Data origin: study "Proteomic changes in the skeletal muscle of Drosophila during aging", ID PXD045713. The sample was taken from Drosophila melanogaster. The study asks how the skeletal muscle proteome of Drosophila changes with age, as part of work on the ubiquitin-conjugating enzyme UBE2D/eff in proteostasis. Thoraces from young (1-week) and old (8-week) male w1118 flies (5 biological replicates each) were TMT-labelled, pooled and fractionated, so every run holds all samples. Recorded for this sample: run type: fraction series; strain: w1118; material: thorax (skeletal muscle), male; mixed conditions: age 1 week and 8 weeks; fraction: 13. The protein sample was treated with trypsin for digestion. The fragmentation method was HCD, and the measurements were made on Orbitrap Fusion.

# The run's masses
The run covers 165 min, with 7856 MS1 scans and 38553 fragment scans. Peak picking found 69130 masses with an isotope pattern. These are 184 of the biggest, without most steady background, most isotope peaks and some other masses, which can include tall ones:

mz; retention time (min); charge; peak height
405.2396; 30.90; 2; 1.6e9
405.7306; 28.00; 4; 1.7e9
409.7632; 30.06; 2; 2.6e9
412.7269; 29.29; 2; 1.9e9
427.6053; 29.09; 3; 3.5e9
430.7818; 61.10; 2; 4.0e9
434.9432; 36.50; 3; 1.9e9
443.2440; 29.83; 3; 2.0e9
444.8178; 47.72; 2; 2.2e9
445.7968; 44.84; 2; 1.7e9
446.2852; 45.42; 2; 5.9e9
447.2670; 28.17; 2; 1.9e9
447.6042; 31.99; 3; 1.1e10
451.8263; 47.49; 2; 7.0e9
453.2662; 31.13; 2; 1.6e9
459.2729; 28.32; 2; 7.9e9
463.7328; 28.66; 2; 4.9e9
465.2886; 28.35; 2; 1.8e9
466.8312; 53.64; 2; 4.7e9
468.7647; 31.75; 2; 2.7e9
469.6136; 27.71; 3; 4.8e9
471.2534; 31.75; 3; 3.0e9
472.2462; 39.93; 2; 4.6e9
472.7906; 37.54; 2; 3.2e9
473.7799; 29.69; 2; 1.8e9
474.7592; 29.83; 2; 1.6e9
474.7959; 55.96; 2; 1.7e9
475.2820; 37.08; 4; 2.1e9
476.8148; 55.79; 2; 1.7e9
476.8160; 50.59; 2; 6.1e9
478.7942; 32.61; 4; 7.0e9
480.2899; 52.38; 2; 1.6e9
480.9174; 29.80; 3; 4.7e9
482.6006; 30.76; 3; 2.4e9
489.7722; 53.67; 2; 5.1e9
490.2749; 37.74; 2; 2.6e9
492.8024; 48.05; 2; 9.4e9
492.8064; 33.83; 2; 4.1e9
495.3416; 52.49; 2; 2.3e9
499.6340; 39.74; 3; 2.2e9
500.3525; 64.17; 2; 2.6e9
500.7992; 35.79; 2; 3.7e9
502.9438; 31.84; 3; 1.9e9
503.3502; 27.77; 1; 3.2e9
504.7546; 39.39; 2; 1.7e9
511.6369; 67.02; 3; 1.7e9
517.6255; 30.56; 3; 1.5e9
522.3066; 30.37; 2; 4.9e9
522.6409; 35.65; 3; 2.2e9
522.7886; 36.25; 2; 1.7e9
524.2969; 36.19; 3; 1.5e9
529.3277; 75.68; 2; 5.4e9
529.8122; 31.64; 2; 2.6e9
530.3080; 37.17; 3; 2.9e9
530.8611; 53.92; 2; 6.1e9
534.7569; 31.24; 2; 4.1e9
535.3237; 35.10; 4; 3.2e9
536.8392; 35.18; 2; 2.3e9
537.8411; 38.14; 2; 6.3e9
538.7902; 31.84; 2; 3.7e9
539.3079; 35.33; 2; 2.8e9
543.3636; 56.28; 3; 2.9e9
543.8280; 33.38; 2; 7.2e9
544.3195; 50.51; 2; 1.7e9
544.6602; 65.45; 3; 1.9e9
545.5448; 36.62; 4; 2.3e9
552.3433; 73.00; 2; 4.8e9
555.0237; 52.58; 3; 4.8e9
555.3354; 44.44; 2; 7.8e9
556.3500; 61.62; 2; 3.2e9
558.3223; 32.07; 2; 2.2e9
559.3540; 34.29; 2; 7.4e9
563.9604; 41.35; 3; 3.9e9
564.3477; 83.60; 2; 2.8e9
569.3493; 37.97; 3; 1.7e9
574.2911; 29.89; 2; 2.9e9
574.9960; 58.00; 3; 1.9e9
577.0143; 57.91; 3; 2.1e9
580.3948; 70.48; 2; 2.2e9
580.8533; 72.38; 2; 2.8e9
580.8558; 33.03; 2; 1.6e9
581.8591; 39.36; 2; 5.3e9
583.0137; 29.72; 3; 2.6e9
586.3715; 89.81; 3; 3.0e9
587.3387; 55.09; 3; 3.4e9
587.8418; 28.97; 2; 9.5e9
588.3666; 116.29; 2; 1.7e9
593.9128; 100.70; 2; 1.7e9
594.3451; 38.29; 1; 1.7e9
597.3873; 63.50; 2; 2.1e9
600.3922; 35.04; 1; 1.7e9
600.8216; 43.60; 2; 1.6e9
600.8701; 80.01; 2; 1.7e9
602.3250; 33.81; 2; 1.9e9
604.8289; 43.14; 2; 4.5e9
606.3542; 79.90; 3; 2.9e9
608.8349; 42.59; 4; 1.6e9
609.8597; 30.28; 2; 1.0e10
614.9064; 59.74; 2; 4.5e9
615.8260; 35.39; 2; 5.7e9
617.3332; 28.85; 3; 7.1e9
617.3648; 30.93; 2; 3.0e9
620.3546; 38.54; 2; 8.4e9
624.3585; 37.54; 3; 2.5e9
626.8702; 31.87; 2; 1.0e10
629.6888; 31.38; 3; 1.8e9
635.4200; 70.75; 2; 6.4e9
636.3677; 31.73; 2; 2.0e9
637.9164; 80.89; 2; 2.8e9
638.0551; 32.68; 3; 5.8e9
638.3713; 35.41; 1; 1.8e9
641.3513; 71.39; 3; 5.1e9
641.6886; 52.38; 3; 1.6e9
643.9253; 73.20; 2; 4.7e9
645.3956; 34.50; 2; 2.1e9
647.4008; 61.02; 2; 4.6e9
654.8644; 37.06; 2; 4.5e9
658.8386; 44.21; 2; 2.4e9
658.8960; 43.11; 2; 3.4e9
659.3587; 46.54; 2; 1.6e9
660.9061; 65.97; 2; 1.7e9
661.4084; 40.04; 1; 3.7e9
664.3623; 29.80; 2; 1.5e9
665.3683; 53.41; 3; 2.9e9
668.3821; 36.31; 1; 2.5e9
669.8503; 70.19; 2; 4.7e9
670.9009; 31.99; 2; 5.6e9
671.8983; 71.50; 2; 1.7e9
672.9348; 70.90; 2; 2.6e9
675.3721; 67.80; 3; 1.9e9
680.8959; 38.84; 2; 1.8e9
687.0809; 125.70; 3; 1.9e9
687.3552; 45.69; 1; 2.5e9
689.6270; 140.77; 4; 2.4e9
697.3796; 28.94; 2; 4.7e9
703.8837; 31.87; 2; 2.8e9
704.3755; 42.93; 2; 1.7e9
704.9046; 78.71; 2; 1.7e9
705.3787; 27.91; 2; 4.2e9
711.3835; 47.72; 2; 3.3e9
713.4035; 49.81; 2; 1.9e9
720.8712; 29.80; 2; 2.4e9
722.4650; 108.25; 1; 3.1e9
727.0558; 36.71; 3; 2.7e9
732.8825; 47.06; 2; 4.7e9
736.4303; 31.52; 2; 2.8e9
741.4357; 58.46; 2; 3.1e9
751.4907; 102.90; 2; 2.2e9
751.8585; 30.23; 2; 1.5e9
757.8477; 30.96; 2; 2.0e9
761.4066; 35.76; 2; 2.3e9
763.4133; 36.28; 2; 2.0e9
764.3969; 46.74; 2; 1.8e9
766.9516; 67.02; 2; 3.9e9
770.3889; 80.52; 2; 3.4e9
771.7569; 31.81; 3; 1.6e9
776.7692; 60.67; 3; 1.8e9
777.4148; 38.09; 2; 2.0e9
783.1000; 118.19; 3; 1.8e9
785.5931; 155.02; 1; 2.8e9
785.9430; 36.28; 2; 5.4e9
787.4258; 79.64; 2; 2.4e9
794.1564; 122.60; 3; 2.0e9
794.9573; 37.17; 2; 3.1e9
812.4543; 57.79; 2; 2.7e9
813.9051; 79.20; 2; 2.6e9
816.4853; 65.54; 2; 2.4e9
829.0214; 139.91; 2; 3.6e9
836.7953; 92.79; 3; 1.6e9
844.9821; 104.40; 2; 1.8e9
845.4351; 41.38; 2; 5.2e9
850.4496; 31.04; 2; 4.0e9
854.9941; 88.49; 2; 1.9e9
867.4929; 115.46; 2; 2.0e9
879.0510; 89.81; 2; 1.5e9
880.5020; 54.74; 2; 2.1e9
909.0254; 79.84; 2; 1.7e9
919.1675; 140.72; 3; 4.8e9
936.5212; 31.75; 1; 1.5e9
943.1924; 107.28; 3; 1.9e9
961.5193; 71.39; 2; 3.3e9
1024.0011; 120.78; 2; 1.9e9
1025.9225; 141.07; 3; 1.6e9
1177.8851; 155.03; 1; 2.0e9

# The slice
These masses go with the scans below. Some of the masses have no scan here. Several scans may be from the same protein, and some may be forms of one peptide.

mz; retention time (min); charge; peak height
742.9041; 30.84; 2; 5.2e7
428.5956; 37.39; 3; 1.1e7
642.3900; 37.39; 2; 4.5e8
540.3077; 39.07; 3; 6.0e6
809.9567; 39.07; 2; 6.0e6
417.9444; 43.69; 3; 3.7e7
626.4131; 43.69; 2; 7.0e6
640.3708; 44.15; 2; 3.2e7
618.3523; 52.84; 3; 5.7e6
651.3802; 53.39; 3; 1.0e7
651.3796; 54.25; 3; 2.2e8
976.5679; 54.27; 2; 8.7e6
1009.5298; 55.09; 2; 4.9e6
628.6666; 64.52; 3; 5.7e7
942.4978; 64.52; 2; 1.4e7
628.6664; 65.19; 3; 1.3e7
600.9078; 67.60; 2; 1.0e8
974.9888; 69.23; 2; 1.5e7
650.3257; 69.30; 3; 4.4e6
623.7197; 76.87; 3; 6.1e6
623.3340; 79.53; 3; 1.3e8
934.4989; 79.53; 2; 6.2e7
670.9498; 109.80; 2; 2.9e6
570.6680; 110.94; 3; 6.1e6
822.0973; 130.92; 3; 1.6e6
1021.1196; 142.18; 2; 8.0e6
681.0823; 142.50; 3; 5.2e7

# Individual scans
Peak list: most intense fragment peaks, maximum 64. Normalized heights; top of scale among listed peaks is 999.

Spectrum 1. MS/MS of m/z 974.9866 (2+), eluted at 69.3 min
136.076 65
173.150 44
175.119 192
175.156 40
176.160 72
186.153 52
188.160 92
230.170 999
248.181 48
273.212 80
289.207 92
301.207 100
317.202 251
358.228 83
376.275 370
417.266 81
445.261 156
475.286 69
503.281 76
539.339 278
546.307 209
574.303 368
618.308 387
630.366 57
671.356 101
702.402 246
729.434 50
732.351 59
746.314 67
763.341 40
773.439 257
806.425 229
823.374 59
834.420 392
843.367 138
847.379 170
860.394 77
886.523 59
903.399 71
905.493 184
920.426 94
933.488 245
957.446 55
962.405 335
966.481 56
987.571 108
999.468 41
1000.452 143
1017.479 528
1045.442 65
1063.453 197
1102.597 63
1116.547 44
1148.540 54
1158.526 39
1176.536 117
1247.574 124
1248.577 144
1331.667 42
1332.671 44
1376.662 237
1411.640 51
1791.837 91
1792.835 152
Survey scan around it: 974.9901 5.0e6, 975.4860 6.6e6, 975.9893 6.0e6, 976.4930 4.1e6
Peak labels: y(1) +K(tmt) (376.275) | y(2) +Y (539.339) | y(3) +Y (702.402) | y(4) +A (773.439) | y(5) +I (886.523) | y(6) +T (987.571) | y(7) +D (1102.597) | y(9) +ND (1331.667) | b(1) +(tmt)-S (317.202) | b(2) +W (503.281) | b(3) +D (618.308) | b(4) +N (732.351) | b(5) +D (847.379) | b(6) +D (962.405) | b(7) +T (1063.453) | b(8) +I (1176.536) | b(9) +A (1247.574) | b(7)-H2O (1045.442) | b(8)-H2O (1158.526) | a(1) (289.207) | a(2) (475.286) | a(8) (1148.540) | precursor-NH3++ (966.481) | Imm-Y (136.076) | whole tag (230.170) | b(9) iso1 (1248.577) | y(9) iso1 (1332.671)
ID: (tmt)-SWDNDDTIAYYK(tmt) (confidence 99%)

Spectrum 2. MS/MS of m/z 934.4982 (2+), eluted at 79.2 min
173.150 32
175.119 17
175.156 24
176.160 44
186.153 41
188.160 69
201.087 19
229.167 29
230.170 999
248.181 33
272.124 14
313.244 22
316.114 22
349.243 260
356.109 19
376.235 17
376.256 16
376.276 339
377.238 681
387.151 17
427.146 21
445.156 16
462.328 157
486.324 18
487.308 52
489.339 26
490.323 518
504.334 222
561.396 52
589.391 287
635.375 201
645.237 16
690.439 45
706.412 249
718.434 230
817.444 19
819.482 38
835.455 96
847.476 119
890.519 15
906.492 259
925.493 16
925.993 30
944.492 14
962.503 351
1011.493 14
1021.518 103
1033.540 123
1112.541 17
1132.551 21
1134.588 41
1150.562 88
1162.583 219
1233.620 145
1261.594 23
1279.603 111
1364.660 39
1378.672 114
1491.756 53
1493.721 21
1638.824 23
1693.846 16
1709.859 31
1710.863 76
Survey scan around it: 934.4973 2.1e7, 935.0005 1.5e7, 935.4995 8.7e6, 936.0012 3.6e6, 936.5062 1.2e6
Peak labels: y(1) +K(tmt) (376.276) | y(2) +Q (504.334) | y(3) +M (635.375) | y(4) +A (706.412) | y(5) +E (835.455) | y(6) +A (906.492) | y(7) +D (1021.518) | y(8) +E (1150.562) | y(9) +E (1279.603) | y(10) +V (1378.672) | y(11) +I (1491.756) | b(1) +(tmt)-F (377.238) | b(2) +I (490.323) | b(3) +V (589.391) | b(4) +E (718.434) | b(5) +E (847.476) | b(6) +D (962.503) | b(7) +A (1033.540) | b(8) +E (1162.583) | b(9) +A (1233.620) | b(10) +M (1364.660) | y(2)-H2O (486.324) | y(2)-NH3 (487.308) | y(5)-H2O (817.444) | y(8)-H2O (1132.551) | y(9)-H2O (1261.594) | b(6)-H2O (944.492) | a(1) (349.243) | a(2) (462.328) | a(3) (561.396) | a(4) (690.439) | a(5) (819.482) | a(8) (1134.588) | precursor-H2O++ (925.493) | precursor-NH3++ (925.993) | int AE (201.087) | int AEA (272.124) | int EDA (316.114) | int DAEA (387.151) | int EEDA (445.156) | whole tag (230.170)
ID: (tmt)-FIVEEDAEAMQK(tmt) (confidence 99%)

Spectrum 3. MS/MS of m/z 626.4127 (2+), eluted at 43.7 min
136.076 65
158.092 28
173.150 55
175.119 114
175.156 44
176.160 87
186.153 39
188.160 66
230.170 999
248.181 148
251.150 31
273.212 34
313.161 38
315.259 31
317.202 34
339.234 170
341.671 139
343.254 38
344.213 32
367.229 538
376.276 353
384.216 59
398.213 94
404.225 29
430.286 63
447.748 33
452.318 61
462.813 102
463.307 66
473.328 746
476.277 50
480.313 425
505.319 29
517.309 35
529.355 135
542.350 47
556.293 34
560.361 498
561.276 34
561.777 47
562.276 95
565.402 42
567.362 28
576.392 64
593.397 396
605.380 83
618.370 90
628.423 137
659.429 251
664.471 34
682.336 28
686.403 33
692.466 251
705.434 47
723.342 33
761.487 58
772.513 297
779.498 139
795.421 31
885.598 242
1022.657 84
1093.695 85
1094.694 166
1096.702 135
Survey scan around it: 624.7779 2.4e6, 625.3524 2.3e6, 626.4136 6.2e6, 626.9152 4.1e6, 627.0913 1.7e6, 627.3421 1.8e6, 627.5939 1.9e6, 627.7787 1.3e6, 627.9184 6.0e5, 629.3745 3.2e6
Peak labels: y(1) +K(tmt) (376.276) | y(2) +P (473.328) | y(3) +S (560.361) | y(4) +V (659.429) | y(5) +L (772.513) | y(6) +L (885.598) | b(1) +(tmt)-H (367.229) | b(2) +L (480.313) | b(3) +L (593.397) | b(4) +V (692.466) | b(5) +S (779.498) | y(3)-H2O (542.350) | b(5)-H2O (761.487) | a(1) (339.234) | a(2) (452.318) | a(3) (565.402) | a(4) (664.471) | whole tag (230.170)
ID: (tmt)-HLLVSPK(tmt) (confidence 99%)

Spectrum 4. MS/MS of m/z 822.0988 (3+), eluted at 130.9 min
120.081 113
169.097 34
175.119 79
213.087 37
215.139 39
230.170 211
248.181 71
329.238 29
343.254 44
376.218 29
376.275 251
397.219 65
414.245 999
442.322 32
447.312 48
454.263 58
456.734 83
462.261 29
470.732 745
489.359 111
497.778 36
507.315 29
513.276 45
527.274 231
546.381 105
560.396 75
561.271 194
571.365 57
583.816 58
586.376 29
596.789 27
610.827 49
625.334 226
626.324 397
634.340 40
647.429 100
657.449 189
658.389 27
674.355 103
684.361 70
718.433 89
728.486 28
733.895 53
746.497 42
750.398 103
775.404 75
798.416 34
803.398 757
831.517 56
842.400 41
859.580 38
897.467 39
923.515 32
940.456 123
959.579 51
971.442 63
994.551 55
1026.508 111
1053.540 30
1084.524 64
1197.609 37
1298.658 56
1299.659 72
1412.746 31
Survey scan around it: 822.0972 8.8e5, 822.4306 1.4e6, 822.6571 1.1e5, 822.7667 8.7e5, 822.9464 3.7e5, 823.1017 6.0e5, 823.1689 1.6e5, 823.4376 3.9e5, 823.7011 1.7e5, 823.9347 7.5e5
Peak labels: y(1) +R (175.119) | y(4) +PAA (414.245) | y(6) +PD (626.324) | y(8) +TD (842.400) | y(9) +E (971.442) | y(10) +L (1084.524) | y(11) +L (1197.609) | y(12) +T (1298.658) | b(3) +(tmt)-SED (561.271) | b(4) +L (674.355) | b(5) +E (803.398) | b(6) +H (940.456) | b(6)++ (470.732) | b(7) +L (1053.540) | b(7)++ (527.274) | b(8)++ +I (583.816) | b(9)++ +T (634.340) | y(4)-NH3 (397.219) | b(9)-H2O++ (625.334) | a(5) (775.404) | int PA (169.097) | int DP (213.087) | int IT (215.139) | whole tag (230.170) | y(12) iso1 (1299.659)
ID: (tmt)-SEDLEHLITLLETDPDPAAR (confidence 99%)

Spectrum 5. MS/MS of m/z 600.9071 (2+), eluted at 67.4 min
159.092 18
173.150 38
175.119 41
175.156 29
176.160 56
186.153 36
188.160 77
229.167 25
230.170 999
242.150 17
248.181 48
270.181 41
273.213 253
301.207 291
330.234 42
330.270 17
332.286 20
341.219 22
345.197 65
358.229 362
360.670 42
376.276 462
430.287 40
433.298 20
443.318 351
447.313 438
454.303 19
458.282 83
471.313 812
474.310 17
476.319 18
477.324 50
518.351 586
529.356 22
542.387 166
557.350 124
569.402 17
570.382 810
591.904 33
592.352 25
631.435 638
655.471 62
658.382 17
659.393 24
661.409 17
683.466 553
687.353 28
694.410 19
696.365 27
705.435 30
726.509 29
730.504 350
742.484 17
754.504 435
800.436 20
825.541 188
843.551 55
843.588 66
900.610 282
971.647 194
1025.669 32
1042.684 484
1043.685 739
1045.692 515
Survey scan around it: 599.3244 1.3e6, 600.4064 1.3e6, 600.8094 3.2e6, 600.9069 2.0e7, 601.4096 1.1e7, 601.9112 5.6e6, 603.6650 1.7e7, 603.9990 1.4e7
Peak labels: y(1) +K(tmt) (376.276) | y(2) +A (447.313) | y(3) +A (518.351) | y(4) +L (631.435) | y(5) +V (730.504) | y(6) +L (843.588) | y(7) +G (900.610) | b(1) +(tmt)-A (301.207) | b(2) +G (358.229) | b(3) +L (471.313) | b(4) +V (570.382) | b(5) +L (683.466) | b(6) +A (754.504) | b(7) +A (825.541) | y(2)-NH3 (430.287) | a(1) (273.213) | a(2) (330.234) | a(3) (443.318) | a(4) (542.387) | a(5) (655.471) | a(6) (726.509) | precursor-H2O++ (591.904) | int GLV (270.181) | whole tag (230.170)
ID: (tmt)-AGLVLAAK(tmt) (confidence 99%)

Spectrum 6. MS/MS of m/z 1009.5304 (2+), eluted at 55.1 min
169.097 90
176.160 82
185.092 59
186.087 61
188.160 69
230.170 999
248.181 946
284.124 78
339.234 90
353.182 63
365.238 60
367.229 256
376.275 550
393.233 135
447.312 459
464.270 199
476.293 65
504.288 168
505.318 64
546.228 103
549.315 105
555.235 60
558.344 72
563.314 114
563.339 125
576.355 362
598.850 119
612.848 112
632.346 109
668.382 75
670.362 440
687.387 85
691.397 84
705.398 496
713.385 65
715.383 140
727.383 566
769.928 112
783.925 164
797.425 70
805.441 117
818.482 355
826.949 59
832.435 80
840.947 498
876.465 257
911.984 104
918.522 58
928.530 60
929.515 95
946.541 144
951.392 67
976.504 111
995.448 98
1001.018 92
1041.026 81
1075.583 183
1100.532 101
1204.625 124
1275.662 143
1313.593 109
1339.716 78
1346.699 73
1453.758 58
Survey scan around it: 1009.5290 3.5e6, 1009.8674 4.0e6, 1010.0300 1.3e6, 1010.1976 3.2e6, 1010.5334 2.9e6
Peak labels: y(1) +K(tmt) (376.275) | y(2) +E (505.318) | y(3) +Y (668.382) | y(4) +E (797.425) | y(7) +SSE (1100.532) | b(1) +(tmt)-Y (393.233) | b(2) +A (464.270) | b(3) +V (563.339) | b(4) +Q (691.397) | b(5) +N (805.441) | b(6) +L (918.522) | a(1) (365.238) | precursor-NH3++ (1001.018) | whole tag (230.170)
ID: (tmt)-YAVQNLSSEEYEK(tmt) (confidence 99%)

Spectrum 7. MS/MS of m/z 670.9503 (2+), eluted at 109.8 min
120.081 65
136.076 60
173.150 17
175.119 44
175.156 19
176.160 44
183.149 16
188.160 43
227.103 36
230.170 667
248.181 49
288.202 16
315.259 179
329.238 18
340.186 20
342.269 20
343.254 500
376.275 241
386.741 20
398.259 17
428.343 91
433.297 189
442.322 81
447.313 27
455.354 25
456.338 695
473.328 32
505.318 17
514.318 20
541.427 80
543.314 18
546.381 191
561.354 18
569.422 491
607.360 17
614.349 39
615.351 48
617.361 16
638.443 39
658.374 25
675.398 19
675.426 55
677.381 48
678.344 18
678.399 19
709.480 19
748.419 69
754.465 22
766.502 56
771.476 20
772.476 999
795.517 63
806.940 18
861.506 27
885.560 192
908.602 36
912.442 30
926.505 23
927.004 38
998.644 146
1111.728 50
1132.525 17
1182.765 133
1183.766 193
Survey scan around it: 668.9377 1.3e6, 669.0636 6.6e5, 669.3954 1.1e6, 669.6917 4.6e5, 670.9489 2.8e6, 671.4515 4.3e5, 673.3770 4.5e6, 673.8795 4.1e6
Peak labels: y(1) +K(tmt) (376.275) | y(2) +G (433.297) | y(3) +L (546.381) | y(4) +E (675.426) | y(5) +P (772.476) | y(5)++ (386.741) | y(6) +L (885.560) | y(7) +L (998.644) | b(1) +(tmt)-L (343.254) | b(2) +L (456.338) | b(3) +L (569.422) | b(5) +PE (795.517) | b(6) +L (908.602) | y(5)-H2O (754.465) | a(1) (315.259) | a(2) (428.343) | a(3) (541.427) | int PE (227.103) | int LPE (340.186) | whole tag (230.170)
ID: (tmt)-LLLPELGK(tmt) (confidence 99%)

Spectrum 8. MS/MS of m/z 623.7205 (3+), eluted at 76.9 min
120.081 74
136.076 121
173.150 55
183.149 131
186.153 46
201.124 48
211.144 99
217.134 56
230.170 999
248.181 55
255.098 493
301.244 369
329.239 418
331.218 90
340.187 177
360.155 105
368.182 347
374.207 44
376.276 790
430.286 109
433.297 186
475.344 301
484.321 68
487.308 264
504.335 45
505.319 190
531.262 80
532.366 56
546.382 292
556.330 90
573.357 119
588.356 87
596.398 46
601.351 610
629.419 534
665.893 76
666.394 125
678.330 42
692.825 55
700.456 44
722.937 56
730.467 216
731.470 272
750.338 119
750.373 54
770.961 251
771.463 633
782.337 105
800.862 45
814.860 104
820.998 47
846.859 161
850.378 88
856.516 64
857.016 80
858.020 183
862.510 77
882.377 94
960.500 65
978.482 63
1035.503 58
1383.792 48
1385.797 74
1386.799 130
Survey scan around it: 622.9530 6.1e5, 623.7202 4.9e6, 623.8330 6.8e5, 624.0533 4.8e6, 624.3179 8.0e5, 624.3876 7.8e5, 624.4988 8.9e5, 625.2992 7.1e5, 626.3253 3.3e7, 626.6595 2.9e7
Peak labels: y(1) +K(tmt) (376.276) | y(4)++ +SFK(tmt) (484.321) | y(7)++ +YAE (665.893) | y(9)++ +PL (770.961) | b(1) +(tmt)-V (329.239) | a(1) (301.244) | Imm-F (120.081) | Imm-Y (136.076) | whole tag (230.170)
ID: (tmt)-VPLYAESFK(tmt)K(tmt) (confidence 90%)

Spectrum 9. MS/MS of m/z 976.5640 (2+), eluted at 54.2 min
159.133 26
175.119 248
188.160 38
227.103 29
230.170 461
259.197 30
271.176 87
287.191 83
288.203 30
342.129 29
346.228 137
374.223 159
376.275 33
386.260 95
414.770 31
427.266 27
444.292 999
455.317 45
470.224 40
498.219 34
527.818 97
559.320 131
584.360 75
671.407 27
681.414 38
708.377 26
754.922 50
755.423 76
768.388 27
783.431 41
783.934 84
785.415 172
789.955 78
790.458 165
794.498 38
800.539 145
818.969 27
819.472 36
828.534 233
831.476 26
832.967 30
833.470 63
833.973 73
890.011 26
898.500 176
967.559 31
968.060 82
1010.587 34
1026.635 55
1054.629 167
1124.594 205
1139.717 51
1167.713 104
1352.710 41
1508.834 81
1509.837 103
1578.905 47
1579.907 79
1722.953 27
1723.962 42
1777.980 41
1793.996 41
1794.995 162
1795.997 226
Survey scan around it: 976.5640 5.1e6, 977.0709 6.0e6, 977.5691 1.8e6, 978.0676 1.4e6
Peak labels: y(1) +R (175.119) | y(2) +L (288.203) | y(4) +GV (444.292) | y(5) +D (559.320) | y(7) +PE (785.415) | y(8) +I (898.500) | y(10) +PE (1124.594) | y(12) +PK(tmt) (1578.905) | y(12)++ (789.955) | y(13)++ +S (833.470) | b(1) +(tmt)-G (287.191) | b(2) +S (374.223) | b(4) +PK(tmt) (828.534) | b(6) +PE (1054.629) | b(7) +I (1167.713) | b(7)++ (584.360) | b(10) +PED (1508.834) | b(10)++ (754.922) | b(11)++ +G (783.431) | b(12)++ +V (832.967) | y(2)-NH3 (271.176) | y(4)-NH3 (427.266) | y(7)-NH3 (768.388) | a(1) (259.197) | a(2) (346.228) | a(4) (800.539) | a(6) (1026.635) | a(7) (1139.717) | precursor-H2O++ (967.559) | precursor-NH3++ (968.060) | int PE (227.103) | int PED (342.129) | int PK(tmt) (455.317) | int PEDGV (498.219) | int PK(tmt)PE (681.414) | int PK(tmt)PEI (794.498) | whole tag (230.170) | b(10)++ iso1 (755.423) | y(13)++ iso1 (833.973) | b(10) iso1 (1509.837) | y(12) iso1 (1579.907)
ID: (tmt)-GSPK(tmt)PEIPEDGVLR (confidence 99%)

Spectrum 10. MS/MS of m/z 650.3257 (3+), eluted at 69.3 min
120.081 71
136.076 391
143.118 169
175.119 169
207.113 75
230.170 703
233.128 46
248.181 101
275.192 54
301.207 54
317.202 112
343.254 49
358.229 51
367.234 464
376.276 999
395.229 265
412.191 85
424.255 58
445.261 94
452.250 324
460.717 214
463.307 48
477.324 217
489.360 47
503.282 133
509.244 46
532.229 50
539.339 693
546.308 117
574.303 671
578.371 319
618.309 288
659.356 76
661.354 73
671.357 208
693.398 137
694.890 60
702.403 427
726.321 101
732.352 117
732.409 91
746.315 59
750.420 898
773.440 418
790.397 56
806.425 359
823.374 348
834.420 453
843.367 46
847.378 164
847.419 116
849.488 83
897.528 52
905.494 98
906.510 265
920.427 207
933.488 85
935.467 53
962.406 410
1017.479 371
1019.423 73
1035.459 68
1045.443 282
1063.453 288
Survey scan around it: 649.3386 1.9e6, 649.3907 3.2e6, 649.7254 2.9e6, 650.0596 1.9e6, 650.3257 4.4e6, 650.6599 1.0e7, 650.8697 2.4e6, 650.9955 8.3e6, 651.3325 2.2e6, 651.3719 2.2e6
The same neutral mass as scan 1, in a different charge state and at about the same time. The peaks in common include scan 1's b(4), b(5), b(6), b(7), y(1), y(2), y(3) and y(4).
Peak labels: y(1) +K(tmt) (376.276) | y(2) +Y (539.339) | y(3) +Y (702.403) | y(4) +A (773.440) | b(1) +(tmt)-S (317.202) | b(2) +W (503.282) | b(3) +D (618.309) | b(4) +N (732.352) | b(5) +D (847.378) | b(6) +D (962.406) | b(7) +T (1063.453) | b(7)-H2O (1045.443) | a(7) (1035.459) | Imm-Y (136.076) | whole tag (230.170)
ID: (tmt)-SWDNDDTIAYYK(tmt) (confidence 99%)

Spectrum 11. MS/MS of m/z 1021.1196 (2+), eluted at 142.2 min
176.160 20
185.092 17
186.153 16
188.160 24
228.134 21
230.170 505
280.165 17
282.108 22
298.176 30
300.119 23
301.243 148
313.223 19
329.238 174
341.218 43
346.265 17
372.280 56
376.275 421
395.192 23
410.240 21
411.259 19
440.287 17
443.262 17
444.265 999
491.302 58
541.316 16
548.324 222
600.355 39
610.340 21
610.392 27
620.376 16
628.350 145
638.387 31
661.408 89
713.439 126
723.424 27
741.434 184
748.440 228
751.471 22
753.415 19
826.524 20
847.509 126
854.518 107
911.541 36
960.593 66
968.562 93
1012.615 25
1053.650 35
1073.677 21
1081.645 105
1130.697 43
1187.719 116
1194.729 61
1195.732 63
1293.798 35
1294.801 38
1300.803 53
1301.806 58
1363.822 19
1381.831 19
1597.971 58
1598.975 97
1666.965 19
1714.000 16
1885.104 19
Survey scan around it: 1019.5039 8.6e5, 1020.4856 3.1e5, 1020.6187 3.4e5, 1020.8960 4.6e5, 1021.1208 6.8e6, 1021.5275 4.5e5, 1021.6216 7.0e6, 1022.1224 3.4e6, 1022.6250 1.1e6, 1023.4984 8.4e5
Peak labels: y(1) +K(tmt) (376.275) | y(2) +D (491.302) | y(3) +G (548.324) | y(4) +I (661.408) | y(5) +S (748.440) | y(6) +V (847.509) | y(7) +I (960.593) | y(8) +L (1073.677) | y(9) +G (1130.697) | y(10) +G (1187.719) | y(11) +I (1300.803) | y(14) +PSI (1597.971) | b(1) +(tmt)-V (329.238) | b(2) +D (444.265) | b(3) +P (541.316) | b(4) +S (628.350) | b(5) +I (741.434) | b(6) +I (854.518) | b(7) +G (911.541) | b(8) +G (968.562) | b(9) +L (1081.645) | b(10) +I (1194.729) | b(11) +V (1293.798) | b(4)-H2O (610.340) | b(5)-H2O (723.424) | a(1) (301.243) | a(4) (600.355) | a(5) (713.439) | a(6) (826.524) | a(9) (1053.650) | precursor-NH3++ (1012.615) | int PS (185.092) | int IGG (228.134) | int PSI-H2O (280.165) | int DPS-H2O (282.108) | int PSI (298.176) | int DPS (300.119) | int IIGG (341.218) | int PSII (411.259) | whole tag (230.170) | b(10) iso1 (1195.732) | b(11) iso1 (1294.801) | y(11) iso1 (1301.806) | y(14) iso1 (1598.975)
ID: (tmt)-VDPSIIGGLIVSIGDK(tmt) (confidence 99%)

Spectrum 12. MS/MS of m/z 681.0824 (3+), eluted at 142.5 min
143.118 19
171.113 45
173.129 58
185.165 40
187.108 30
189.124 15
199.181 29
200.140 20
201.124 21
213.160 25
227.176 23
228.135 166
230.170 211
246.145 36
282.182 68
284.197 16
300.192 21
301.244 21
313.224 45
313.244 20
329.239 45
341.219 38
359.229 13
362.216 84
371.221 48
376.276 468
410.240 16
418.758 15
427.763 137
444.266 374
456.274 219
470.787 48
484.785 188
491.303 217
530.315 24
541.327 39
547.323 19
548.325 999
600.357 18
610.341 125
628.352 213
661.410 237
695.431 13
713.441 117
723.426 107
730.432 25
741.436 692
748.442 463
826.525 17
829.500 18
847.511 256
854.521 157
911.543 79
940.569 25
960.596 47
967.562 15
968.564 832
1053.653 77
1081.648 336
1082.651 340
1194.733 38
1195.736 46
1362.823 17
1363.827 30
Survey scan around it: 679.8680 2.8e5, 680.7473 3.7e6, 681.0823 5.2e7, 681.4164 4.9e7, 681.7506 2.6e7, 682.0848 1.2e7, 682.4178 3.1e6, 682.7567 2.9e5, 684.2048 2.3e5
The same neutral mass as scan 11, in a different charge state and at about the same time. The peaks in common include scan 11's b(10), y(1), y(2), y(3), y(4), y(5), y(6) and y(7).
Peak labels: y(1) +K(tmt) (376.276) | y(2) +D (491.303) | y(3) +G (548.325) | y(4) +I (661.410) | y(5) +S (748.442) | y(6) +V (847.511) | y(7) +I (960.596) | b(1) +(tmt)-V (329.239) | b(2) +D (444.266) | b(4) +PS (628.352) | b(5) +I (741.436) | b(6) +I (854.521) | b(7) +G (911.543) | b(8) +G (968.564) | b(9) +L (1081.648) | b(10) +I (1194.733) | y(3)-H2O (530.315) | y(5)-H2O (730.432) | y(6)-H2O (829.500) | b(4)-H2O (610.341) | b(5)-H2O (723.426) | b(12)-H2O (1362.823) | a(1) (301.244) | a(4) (600.357) | a(5) (713.441) | a(6) (826.525) | a(8) (940.569) | a(9) (1053.653) | int IG-CO (143.118) | int IG (171.113) | int SI-CO (173.129) | int IV-CO (185.165) | int VS (187.108) | int II-CO (199.181) | int SI (201.124) | int IV (213.160) | int II (227.176) | int IGG (228.135) | int IVS-H2O (282.182) | int IIG (284.197) | int IVS (300.192) | int IIGG (341.219) | whole tag (230.170) | b(9) iso1 (1082.651) | b(10) iso1 (1195.736)
ID: (tmt)-VDPSIIGGLIVSIGDK(tmt) (confidence 99%)

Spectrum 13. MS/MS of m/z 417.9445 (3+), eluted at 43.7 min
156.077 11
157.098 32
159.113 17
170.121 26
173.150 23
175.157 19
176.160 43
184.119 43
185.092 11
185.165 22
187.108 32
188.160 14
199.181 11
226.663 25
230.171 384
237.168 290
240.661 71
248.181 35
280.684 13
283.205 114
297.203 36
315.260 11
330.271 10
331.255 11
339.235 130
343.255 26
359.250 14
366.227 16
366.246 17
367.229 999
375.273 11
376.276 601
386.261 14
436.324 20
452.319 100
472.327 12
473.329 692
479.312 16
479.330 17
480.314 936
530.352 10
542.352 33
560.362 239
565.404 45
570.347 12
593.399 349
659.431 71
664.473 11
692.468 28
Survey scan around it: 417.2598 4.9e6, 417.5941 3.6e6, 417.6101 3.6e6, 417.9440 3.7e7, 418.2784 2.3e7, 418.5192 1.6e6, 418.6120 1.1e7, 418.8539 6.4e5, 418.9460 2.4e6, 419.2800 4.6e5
Same neutral mass as scan 3, in a different charge state and at about the same time. Recurring here: that scan's b(1), b(2), b(3), b(4), y(1), y(2), y(3) and y(4).
Peak labels: y(1) +K(tmt) (376.276) | y(2) +P (473.329) | y(2)++ (237.168) | y(3) +S (560.362) | y(3)++ (280.684) | y(4) +V (659.431) | b(1) +(tmt)-H (367.229) | b(1)++ (184.119) | b(2) +L (480.314) | b(2)++ (240.661) | b(3) +L (593.399) | b(3)++ (297.203) | b(4) +V (692.468) | y(1)-NH3 (359.250) | y(3)-H2O (542.352) | a(1) (339.235) | a(2) (452.319) | a(3) (565.404) | a(4) (664.473) | int SP-CO (157.098) | int VS-CO (159.113) | int SP (185.092) | int VS (187.108) | whole tag (230.171)
ID: (tmt)-HLLVSPK(tmt) (confidence 99%)

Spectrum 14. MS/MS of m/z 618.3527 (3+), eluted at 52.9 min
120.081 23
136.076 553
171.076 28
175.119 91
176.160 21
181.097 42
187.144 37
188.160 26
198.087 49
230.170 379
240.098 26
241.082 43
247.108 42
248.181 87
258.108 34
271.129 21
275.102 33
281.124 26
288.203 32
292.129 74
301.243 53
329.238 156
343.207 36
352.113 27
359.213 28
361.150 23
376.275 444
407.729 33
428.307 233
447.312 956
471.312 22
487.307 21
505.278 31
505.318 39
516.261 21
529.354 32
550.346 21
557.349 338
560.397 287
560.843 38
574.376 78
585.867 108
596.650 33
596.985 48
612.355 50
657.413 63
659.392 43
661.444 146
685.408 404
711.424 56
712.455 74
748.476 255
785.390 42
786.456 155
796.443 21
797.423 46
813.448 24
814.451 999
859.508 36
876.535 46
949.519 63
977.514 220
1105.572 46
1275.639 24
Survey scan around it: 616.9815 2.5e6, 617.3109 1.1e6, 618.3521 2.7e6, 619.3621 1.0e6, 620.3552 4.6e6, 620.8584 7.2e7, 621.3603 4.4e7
Peak labels: y(1) +K(tmt) (376.275) | y(2) +A (447.312) | y(3) +I (560.397) | y(4) +T (661.444) | y(5) +S (748.476) | y(6) +Q (876.535) | b(1) +(tmt)-V (329.238) | b(2) +V (428.307) | b(3) +E (557.349) | b(4) +Q (685.408) | b(5) +E (814.451) | b(6) +Y (977.514) | b(7) +Q (1105.572) | y(6)-NH3 (859.508) | b(5)-H2O (796.443) | b(5)-NH3 (797.423) | b(9)-H2O (1275.639) | a(1) (301.243) | a(3) (529.354) | a(4) (657.413) | a(5) (786.456) | a(6) (949.519) | precursor-H2O+++ (612.355) | int EQ-H2O (240.098) | int EQ (258.108) | int YQ (292.129) | Imm-Y (136.076) | whole tag (230.170)
ID: (tmt)-VVEQEYQSTIAK(tmt) (confidence 99%)

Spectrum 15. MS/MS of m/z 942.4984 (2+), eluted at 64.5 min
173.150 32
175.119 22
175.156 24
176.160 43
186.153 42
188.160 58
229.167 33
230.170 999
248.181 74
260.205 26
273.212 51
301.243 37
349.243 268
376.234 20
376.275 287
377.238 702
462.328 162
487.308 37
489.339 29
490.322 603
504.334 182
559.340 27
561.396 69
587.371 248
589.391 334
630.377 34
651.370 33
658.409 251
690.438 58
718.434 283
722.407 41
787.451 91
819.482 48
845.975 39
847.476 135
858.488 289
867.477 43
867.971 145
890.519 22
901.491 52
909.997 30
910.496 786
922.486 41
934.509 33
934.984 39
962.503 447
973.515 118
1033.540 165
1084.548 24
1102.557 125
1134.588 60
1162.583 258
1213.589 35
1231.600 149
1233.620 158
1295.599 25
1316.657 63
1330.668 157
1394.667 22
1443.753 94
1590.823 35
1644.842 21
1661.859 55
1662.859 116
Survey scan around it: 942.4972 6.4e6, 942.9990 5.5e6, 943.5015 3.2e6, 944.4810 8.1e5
Against scan 2, the neutral mass is about 16.00 Da heavier. Shared peaks include scan 2's b(4), b(5), b(6), b(7), b(8), b(9), y(1) and y(2). Moved by the same mass: scan 2's y(3) to 651.370, y(4) to 722.407, y(6) to 922.486, y(9) to 1295.599, y(10) to 1394.667.
Peak labels: y(1) +K(tmt) (376.275) | y(2) +Q (504.334) | y(3) +M(ox) (651.370) | y(4) +A (722.407) | y(6) +AE (922.486) | y(9) +EED (1295.599) | y(10) +V (1394.667) | b(1) +(tmt)-F (377.238) | b(2) +I (490.322) | b(3) +V (589.391) | b(4) +E (718.434) | b(5) +E (847.476) | b(6) +D (962.503) | b(7) +A (1033.540) | b(8) +E (1162.583) | b(9) +A (1233.620) | y(2)-NH3 (487.308) | y(3)-CH4SO (587.371) | y(4)-CH4SO (658.409) | y(5)-CH4SO (787.451) | y(6)-CH4SO (858.488) | y(7)-CH4SO (973.515) | y(8)-CH4SO (1102.557) | y(9)-CH4SO (1231.600) | y(10)-CH4SO (1330.668) | y(11)-CH4SO (1443.753) | b(10)-CH4SO (1316.657) | a(1) (349.243) | a(2) (462.328) | a(3) (561.396) | a(4) (690.438) | a(5) (819.482) | a(6) (934.509) | a(8) (1134.588) | precursor-CH4SO++ (910.496) | whole tag (230.170)
ID: (tmt)-FIVEEDAEAM(ox)QK(tmt) (confidence 99%)

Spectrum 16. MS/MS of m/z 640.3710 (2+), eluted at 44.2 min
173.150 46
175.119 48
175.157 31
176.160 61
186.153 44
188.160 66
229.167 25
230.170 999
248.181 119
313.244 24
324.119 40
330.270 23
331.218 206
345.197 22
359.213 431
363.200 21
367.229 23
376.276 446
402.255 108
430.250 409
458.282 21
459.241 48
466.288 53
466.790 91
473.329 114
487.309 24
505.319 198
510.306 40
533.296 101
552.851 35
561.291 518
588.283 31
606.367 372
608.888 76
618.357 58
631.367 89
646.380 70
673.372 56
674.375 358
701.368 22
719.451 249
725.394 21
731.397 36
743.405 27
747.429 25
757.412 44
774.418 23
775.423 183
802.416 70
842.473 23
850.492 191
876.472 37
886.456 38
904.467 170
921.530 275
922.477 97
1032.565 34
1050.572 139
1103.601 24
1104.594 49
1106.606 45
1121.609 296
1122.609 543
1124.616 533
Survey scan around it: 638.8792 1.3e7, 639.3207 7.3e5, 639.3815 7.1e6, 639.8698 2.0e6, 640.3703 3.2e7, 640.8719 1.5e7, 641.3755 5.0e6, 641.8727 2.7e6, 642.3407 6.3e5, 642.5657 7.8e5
Peak labels: y(1) +K(tmt) (376.276) | y(2) +E (505.319) | y(3) +T (606.367) | y(4) +L (719.451) | y(5) +M (850.492) | y(6) +A (921.530) | b(1) +(tmt)-E (359.213) | b(2) +A (430.250) | b(3) +M (561.291) | b(4) +L (674.375) | b(5) +T (775.423) | b(6) +E (904.467) | y(2)-H2O (487.309) | b(5)-H2O (757.412) | b(6)-H2O (886.456) | a(1) (331.218) | a(2) (402.255) | a(3) (533.296) | a(4) (646.380) | a(5) (747.429) | a(6) (876.472) | precursor-H2O++ (631.367) | whole tag (230.170)
ID: (tmt)-EAMLTEK(tmt) (confidence 99%)

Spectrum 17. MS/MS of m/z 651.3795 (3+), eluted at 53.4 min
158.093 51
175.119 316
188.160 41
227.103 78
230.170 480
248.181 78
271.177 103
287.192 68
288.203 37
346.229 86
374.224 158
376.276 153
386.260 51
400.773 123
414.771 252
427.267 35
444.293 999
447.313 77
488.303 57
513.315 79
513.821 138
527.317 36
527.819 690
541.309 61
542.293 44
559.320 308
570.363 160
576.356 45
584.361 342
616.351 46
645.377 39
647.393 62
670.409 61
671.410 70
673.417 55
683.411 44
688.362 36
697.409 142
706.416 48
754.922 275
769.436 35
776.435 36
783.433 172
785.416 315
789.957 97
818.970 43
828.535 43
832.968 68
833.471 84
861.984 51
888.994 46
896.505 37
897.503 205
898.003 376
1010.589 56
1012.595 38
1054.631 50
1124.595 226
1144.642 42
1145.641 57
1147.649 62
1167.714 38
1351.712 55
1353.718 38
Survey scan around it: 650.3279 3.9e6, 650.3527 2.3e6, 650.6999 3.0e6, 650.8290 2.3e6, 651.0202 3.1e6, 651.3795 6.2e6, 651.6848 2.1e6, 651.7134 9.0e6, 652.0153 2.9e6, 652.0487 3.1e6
Same neutral mass as scan 9, in a different charge state. Recurring here: scan 9's y(1), y(2), y(4), y(5), y(7), y(10), y(12)++ and y(13)++.
Peak labels: y(1) +R (175.119) | y(2) +L (288.203) | y(4) +GV (444.293) | y(5) +D (559.320) | y(6) +E (688.362) | y(7) +P (785.416) | y(10) +PEI (1124.595) | y(12)++ +PK(tmt) (789.957) | y(13)++ +S (833.471) | b(1) +(tmt)-G (287.192) | b(2) +S (374.224) | b(4) +PK(tmt) (828.535) | b(4)++ (414.771) | b(6) +PE (1054.631) | b(6)++ (527.819) | b(7) +I (1167.714) | b(7)++ (584.361) | b(9)++ +PE (697.409) | b(10)++ +D (754.922) | b(11)++ +G (783.433) | b(12)++ +V (832.968) | y(1)-NH3 (158.093) | y(2)-NH3 (271.177) | y(4)-NH3 (427.267) | y(5)-H2O (541.309) | y(5)-NH3 (542.293) | a(2) (346.229) | precursor-H2O+++ (645.377) | int PE (227.103) | whole tag (230.170)
ID: (tmt)-GSPK(tmt)PEIPEDGVLR (confidence 99%)

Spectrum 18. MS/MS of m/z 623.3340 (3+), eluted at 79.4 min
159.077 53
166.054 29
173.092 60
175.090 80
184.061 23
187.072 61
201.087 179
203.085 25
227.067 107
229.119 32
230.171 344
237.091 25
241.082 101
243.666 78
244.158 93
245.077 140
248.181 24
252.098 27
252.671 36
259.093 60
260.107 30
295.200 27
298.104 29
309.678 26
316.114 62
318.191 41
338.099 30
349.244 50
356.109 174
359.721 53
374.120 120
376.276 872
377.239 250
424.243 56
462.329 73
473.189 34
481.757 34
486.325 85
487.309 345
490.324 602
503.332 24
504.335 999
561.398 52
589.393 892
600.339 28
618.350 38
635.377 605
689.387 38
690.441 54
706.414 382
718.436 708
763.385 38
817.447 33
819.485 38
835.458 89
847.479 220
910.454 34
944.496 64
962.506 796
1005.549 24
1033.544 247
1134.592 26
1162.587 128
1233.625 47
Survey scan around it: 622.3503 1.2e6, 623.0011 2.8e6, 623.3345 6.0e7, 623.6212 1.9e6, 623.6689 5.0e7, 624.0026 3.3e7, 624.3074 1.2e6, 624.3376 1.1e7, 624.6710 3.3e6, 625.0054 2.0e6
Same neutral mass as scan 2, in a different charge state and at about the same time. The peaks in common include that scan's b(7), b(8), b(9), y(1), y(2), y(3), y(4) and y(5).
Peak labels: y(1) +K(tmt) (376.276) | y(2) +Q (504.335) | y(2)++ (252.671) | y(3) +M (635.377) | y(3)++ (318.191) | y(4) +A (706.414) | y(5) +E (835.458) | b(1) +(tmt)-F (377.239) | b(2) +I (490.324) | b(3) +V (589.393) | b(4) +E (718.436) | b(5) +E (847.479) | b(6) +D (962.506) | b(7) +A (1033.544) | b(8) +E (1162.587) | b(9) +A (1233.625) | y(2)-H2O (486.325) | y(2)-NH3 (487.309) | y(2)-NH3++ (244.158) | y(3)-NH3 (618.350) | y(3)-NH3++ (309.678) | y(4)-NH3 (689.387) | y(5)-H2O (817.447) | b(6)-H2O (944.496) | a(1) (349.244) | a(2) (462.329) | a(3) (561.398) | a(4) (690.441) | a(5) (819.485) | a(7) (1005.549) | a(8) (1134.592) | int DA-CO (159.077) | int AE-CO (173.092) | int AM-CO (175.090) | int DA (187.072) | int AE (201.087) | int AM (203.085) | int ED-H2O (227.067) | int VE (229.119) | int EE-H2O (241.082) | int ED (245.077) | int EE (259.093) | int MQ (260.107) | int EDA-H2O (298.104) | int EDA (316.114) | int EED-H2O (356.109) | int EED (374.120) | int VEED (473.189) | whole tag (230.171)
ID: (tmt)-FIVEEDAEAMQK(tmt) (confidence 99%)

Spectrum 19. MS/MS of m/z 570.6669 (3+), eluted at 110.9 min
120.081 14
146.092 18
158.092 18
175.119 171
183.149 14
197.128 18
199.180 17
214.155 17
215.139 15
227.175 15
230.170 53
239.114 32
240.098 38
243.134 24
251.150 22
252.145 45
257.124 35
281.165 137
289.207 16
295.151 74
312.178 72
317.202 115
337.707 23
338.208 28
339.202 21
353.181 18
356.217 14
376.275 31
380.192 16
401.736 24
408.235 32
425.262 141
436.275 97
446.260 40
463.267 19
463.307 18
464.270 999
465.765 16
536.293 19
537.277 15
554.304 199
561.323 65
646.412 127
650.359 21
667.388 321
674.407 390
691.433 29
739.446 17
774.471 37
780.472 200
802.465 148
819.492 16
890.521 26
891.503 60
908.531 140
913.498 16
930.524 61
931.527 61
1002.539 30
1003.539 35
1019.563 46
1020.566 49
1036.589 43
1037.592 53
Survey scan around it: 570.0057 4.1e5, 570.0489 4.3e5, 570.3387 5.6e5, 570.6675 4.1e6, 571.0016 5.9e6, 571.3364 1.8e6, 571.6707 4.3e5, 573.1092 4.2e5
Peak labels: y(1) +R (175.119) | y(2) +H (312.178) | y(3) +I (425.262) | y(4) +E (554.304) | y(5) +L (667.388) | y(6) +L (780.472) | y(7) +Q (908.531) | y(8) +Q (1036.589) | b(1) +(tmt)-S (317.202) | b(2) +F (464.270) | b(3) +P (561.323) | b(4) +L (674.407) | b(5) +Q (802.465) | b(6) +Q (930.524) | y(1)-NH3 (158.092) | y(2)-NH3 (295.151) | y(3)-NH3 (408.235) | y(4)-H2O (536.293) | y(4)-NH3 (537.277) | y(5)-NH3 (650.359) | y(7)-H2O (890.521) | y(7)-NH3 (891.503) | y(8)-NH3 (1019.563) | b(2)-H2O (446.260) | b(6)-NH3 (913.498) | a(1) (289.207) | a(2) (436.275) | a(4) (646.412) | a(5) (774.471) | int LL-CO (199.180) | int LE-CO (215.139) | int LL (227.175) | int LE (243.134) | int IH (251.150) | int QQ (257.124) | int LLE-H2O (338.208) | int PLQ (339.202) | int LLE (356.217) | int EIH (380.192) | Imm-F (120.081) | whole tag (230.170) | b(6) iso1 (931.527) | y(8)-NH3 iso1 (1020.566) | y(8) iso1 (1037.592)
ID: (tmt)-SFPLQQLLEIHR (confidence 99%)

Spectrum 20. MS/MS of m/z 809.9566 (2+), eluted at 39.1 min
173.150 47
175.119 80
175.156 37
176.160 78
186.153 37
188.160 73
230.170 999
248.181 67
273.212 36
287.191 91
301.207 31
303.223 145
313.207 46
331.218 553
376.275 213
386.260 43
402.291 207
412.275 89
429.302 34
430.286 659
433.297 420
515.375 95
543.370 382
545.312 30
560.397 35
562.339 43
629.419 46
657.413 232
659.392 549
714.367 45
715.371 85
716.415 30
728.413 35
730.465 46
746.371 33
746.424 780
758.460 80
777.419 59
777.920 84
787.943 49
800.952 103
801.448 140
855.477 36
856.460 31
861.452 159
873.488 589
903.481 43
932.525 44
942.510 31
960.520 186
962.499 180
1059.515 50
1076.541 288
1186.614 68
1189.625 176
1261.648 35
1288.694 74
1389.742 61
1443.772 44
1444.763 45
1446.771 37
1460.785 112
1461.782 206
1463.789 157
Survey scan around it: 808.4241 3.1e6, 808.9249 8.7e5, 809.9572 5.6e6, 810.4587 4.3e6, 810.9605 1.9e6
Peak labels: y(1) +K(tmt) (376.275) | y(2) +G (433.297) | y(3) +E (562.339) | y(4) +P (659.392) | y(5) +S (746.424) | y(6) +D (861.452) | y(7) +T (962.499) | y(8) +N (1076.541) | y(9) +I (1189.625) | y(10) +V (1288.694) | b(1) +(tmt)-T (331.218) | b(2) +V (430.286) | b(3) +I (543.370) | b(4) +N (657.413) | b(5) +T (758.460) | b(6) +D (873.488) | b(7) +S (960.520) | b(9) +PE (1186.614) | y(3)-NH3 (545.312) | y(5)-H2O (728.413) | y(8)-NH3 (1059.515) | b(2)-H2O (412.275) | b(6)-H2O (855.477) | b(6)-NH3 (856.460) | b(7)-H2O (942.510) | a(1) (303.223) | a(2) (402.291) | a(3) (515.375) | a(4) (629.419) | a(5) (730.465) | a(7) (932.525) | precursor-H2O++ (800.952) | precursor-NH3++ (801.448) | whole tag (230.170)
ID: (tmt)-TVINTDSPEGK(tmt) (confidence 99%)

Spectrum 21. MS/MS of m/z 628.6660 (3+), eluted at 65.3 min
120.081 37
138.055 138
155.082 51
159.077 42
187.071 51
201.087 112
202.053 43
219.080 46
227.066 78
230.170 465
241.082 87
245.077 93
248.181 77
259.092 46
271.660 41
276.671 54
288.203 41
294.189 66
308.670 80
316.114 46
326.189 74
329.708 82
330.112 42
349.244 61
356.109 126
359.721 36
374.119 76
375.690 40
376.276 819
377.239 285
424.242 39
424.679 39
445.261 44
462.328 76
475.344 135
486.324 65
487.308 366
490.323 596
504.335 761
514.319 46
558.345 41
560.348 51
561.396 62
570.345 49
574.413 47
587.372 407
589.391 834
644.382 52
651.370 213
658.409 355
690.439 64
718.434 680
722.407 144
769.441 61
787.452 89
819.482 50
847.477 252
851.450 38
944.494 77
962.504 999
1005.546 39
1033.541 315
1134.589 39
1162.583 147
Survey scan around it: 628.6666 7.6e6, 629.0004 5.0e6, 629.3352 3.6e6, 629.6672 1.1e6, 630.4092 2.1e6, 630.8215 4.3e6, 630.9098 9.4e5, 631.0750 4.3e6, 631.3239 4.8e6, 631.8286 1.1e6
The same neutral mass as scan 15, in a different charge state. Shared peaks include scan 15's b(5), b(6), b(7), b(8), y(1), y(2), y(3) and y(4).
Peak labels: y(1) +K(tmt) (376.276) | y(2) +Q (504.335) | y(3) +M(ox) (651.370) | y(3)++ (326.189) | y(4) +A (722.407) | y(5) +E (851.450) | b(1) +(tmt)-F (377.239) | b(2) +I (490.323) | b(3) +V (589.391) | b(4) +E (718.434) | b(5) +E (847.477) | b(6) +D (962.504) | b(7) +A (1033.541) | b(8) +E (1162.583) | y(2)-H2O (486.324) | y(2)-NH3 (487.308) | y(3)-CH4SO (587.372) | y(3)-CH4SO++ (294.189) | y(4)-CH4SO (658.409) | y(5)-CH4SO (787.452) | b(6)-H2O (944.494) | a(1) (349.244) | a(2) (462.328) | a(3) (561.396) | a(4) (690.439) | a(5) (819.482) | a(7) (1005.546) | a(8) (1134.589) | int DA-CO (159.077) | int DA (187.071) | int AE (201.087) | int AM(ox) (219.080) | int ED-H2O (227.066) | int EE-H2O (241.082) | int ED (245.077) | int EE (259.092) | int EDA (316.114) | int EED-H2O (356.109) | int EED (374.119) | Imm-F (120.081) | whole tag (230.170)
ID: (tmt)-FIVEEDAEAM(ox)QK(tmt) (confidence 99%)

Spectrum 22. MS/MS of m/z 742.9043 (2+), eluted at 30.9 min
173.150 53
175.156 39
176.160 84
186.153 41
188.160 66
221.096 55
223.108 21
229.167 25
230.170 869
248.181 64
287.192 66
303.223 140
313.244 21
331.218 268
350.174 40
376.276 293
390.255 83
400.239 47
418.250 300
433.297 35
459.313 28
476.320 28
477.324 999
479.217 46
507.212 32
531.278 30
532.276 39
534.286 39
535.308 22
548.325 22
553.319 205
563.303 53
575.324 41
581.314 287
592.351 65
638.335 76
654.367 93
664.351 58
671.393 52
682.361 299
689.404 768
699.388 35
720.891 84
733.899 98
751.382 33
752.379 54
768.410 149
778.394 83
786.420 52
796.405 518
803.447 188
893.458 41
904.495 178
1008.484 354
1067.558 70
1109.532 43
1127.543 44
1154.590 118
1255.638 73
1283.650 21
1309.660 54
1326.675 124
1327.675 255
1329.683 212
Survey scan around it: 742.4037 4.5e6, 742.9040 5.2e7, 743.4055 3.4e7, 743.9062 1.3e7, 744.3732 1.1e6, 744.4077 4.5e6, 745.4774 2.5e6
Peak labels: y(1) +K(tmt) (376.276) | y(2) +T (477.324) | y(3) +D (592.351) | y(4) +P (689.404) | y(5) +N (803.447) | y(6) +T (904.495) | y(7) +Y (1067.558) | y(7)++ (534.286) | y(8) +S (1154.590) | b(1) +(tmt)-T (331.218) | b(2) +S (418.250) | b(3) +Y (581.314) | b(4) +T (682.361) | b(5) +N (796.405) | b(6) +P (893.458) | b(7) +D (1008.484) | b(8) +T (1109.532) | y(2)-H2O (459.313) | y(3)-NH3 (575.324) | y(4)-H2O (671.393) | y(5)-NH3 (786.420) | b(2)-H2O (400.239) | b(3)-H2O (563.303) | b(4)-H2O (664.351) | b(5)-H2O (778.394) | a(1) (303.223) | a(2) (390.255) | a(3) (553.319) | a(4) (654.367) | a(5) (768.410) | precursor-H2O++ (733.899) | whole tag (230.170)
ID: (tmt)-TSYTNPDTK(tmt) (confidence 99%)

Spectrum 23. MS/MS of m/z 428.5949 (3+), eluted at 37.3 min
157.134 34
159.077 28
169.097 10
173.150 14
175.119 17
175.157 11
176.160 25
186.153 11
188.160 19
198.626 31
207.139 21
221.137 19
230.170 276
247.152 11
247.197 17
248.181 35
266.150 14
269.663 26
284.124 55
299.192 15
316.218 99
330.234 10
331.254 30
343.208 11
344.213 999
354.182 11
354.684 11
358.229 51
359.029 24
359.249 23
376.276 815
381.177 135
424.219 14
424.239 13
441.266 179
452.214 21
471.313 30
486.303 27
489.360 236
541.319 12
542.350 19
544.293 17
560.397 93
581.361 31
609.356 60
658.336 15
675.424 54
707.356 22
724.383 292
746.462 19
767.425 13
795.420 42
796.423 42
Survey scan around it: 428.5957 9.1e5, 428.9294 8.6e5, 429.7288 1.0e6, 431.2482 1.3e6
Peak labels: y(1) +K(tmt) (376.276) | y(2) +I (489.360) | y(3) +A (560.397) | y(4) +D (675.424) | y(5) +A (746.462) | b(1) +(tmt)-N (344.213) | b(2) +P (441.266) | b(4) +PA (609.356) | b(5) +D (724.383) | b(6) +A (795.420) | y(1)-NH3 (359.249) | b(2)-NH3 (424.239) | b(5)-NH3 (707.356) | a(1) (316.218) | a(4) (581.361) | a(6) (767.425) | int PA (169.097) | int PPA (266.150) | int PAD (284.124) | int PPAD (381.177) | int PPADA (452.214) | whole tag (230.170) | b(6) iso1 (796.423)
ID: (tmt)-NPPADAIK(tmt) (confidence 99%)

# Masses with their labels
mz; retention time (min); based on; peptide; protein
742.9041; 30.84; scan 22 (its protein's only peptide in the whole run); (tmt)-TSYTNPDTK(tmt); Uncharacterized protein, isoform D (A0A0B4KH77) (rests on one peptide)
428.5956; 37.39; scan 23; (tmt)-NPPADAIK(tmt); GstO2
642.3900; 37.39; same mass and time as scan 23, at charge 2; (tmt)-NPPADAIK(tmt); GstO2
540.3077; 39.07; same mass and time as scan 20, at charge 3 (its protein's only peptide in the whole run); (tmt)-TVINTDSPEGK(tmt); ppk26 (rests on one peptide)
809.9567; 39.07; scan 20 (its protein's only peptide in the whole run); (tmt)-TVINTDSPEGK(tmt); ppk26 (rests on one peptide)
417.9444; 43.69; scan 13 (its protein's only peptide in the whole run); (tmt)-HLLVSPK(tmt); Arp10 (rests on one peptide)
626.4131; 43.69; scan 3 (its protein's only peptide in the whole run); (tmt)-HLLVSPK(tmt); Arp10 (rests on one peptide)
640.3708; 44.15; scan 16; (tmt)-EAMLTEK(tmt); pita
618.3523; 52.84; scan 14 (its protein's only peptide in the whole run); (tmt)-VVEQEYQSTIAK(tmt); Histone acetyltransferase type B catalytic subunit (Q4QQC4) (rests on one peptide)
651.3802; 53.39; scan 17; (tmt)-GSPK(tmt)PEIPEDGVLR; GstO2
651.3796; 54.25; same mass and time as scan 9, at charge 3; (tmt)-GSPK(tmt)PEIPEDGVLR; GstO2
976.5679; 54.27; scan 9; (tmt)-GSPK(tmt)PEIPEDGVLR; GstO2
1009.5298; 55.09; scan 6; (tmt)-YAVQNLSSEEYEK(tmt); LP02352p (Q9VD22)
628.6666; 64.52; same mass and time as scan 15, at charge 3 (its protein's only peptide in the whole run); (tmt)-FIVEEDAEAM(ox)QK(tmt); TpnC73F (rests on one peptide)
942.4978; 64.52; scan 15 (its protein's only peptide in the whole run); (tmt)-FIVEEDAEAM(ox)QK(tmt); TpnC73F (rests on one peptide)
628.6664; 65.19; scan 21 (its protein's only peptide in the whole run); (tmt)-FIVEEDAEAM(ox)QK(tmt); TpnC73F (rests on one peptide)
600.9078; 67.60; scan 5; (tmt)-AGLVLAAK(tmt); GstO2
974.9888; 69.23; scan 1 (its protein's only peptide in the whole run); (tmt)-SWDNDDTIAYYK(tmt); mxt (rests on one peptide)
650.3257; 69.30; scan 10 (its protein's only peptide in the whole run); (tmt)-SWDNDDTIAYYK(tmt); mxt (rests on one peptide)
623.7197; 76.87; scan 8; (tmt)-VPLYAESFK(tmt)K(tmt); pyd3
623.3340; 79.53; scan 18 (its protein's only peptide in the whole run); (tmt)-FIVEEDAEAMQK(tmt); TpnC73F (rests on one peptide)
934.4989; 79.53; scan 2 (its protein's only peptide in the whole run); (tmt)-FIVEEDAEAMQK(tmt); TpnC73F (rests on one peptide)
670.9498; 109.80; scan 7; (tmt)-LLLPELGK(tmt); LP02352p (Q9VD22)
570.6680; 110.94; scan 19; (tmt)-SFPLQQLLEIHR; pita
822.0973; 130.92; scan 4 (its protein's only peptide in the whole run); (tmt)-SEDLEHLITLLETDPDPAAR; Taf2 (rests on one peptide)
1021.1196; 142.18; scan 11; (tmt)-VDPSIIGGLIVSIGDK(tmt); ATPsynO
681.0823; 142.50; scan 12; (tmt)-VDPSIIGGLIVSIGDK(tmt); ATPsynO

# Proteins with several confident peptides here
- Scans 5, 9, 17 and 23: 3 peptides of LD27185p (GstO2, Q7K206). These scans cover residues 28-41, 54-61 and 155-162 of its 267 residues.
- Scans 6 and 7: 2 peptides of LP02352p (Dmel\CG18596, Q9VD22). These scans cover residues 613-625 and 887-894 of its 1136 residues.
- Scans 16 and 19: 2 peptides of Zinc finger protein pita (pita, Q95RQ8). These scans cover residues 9-15 and 294-305 of its 683 residues.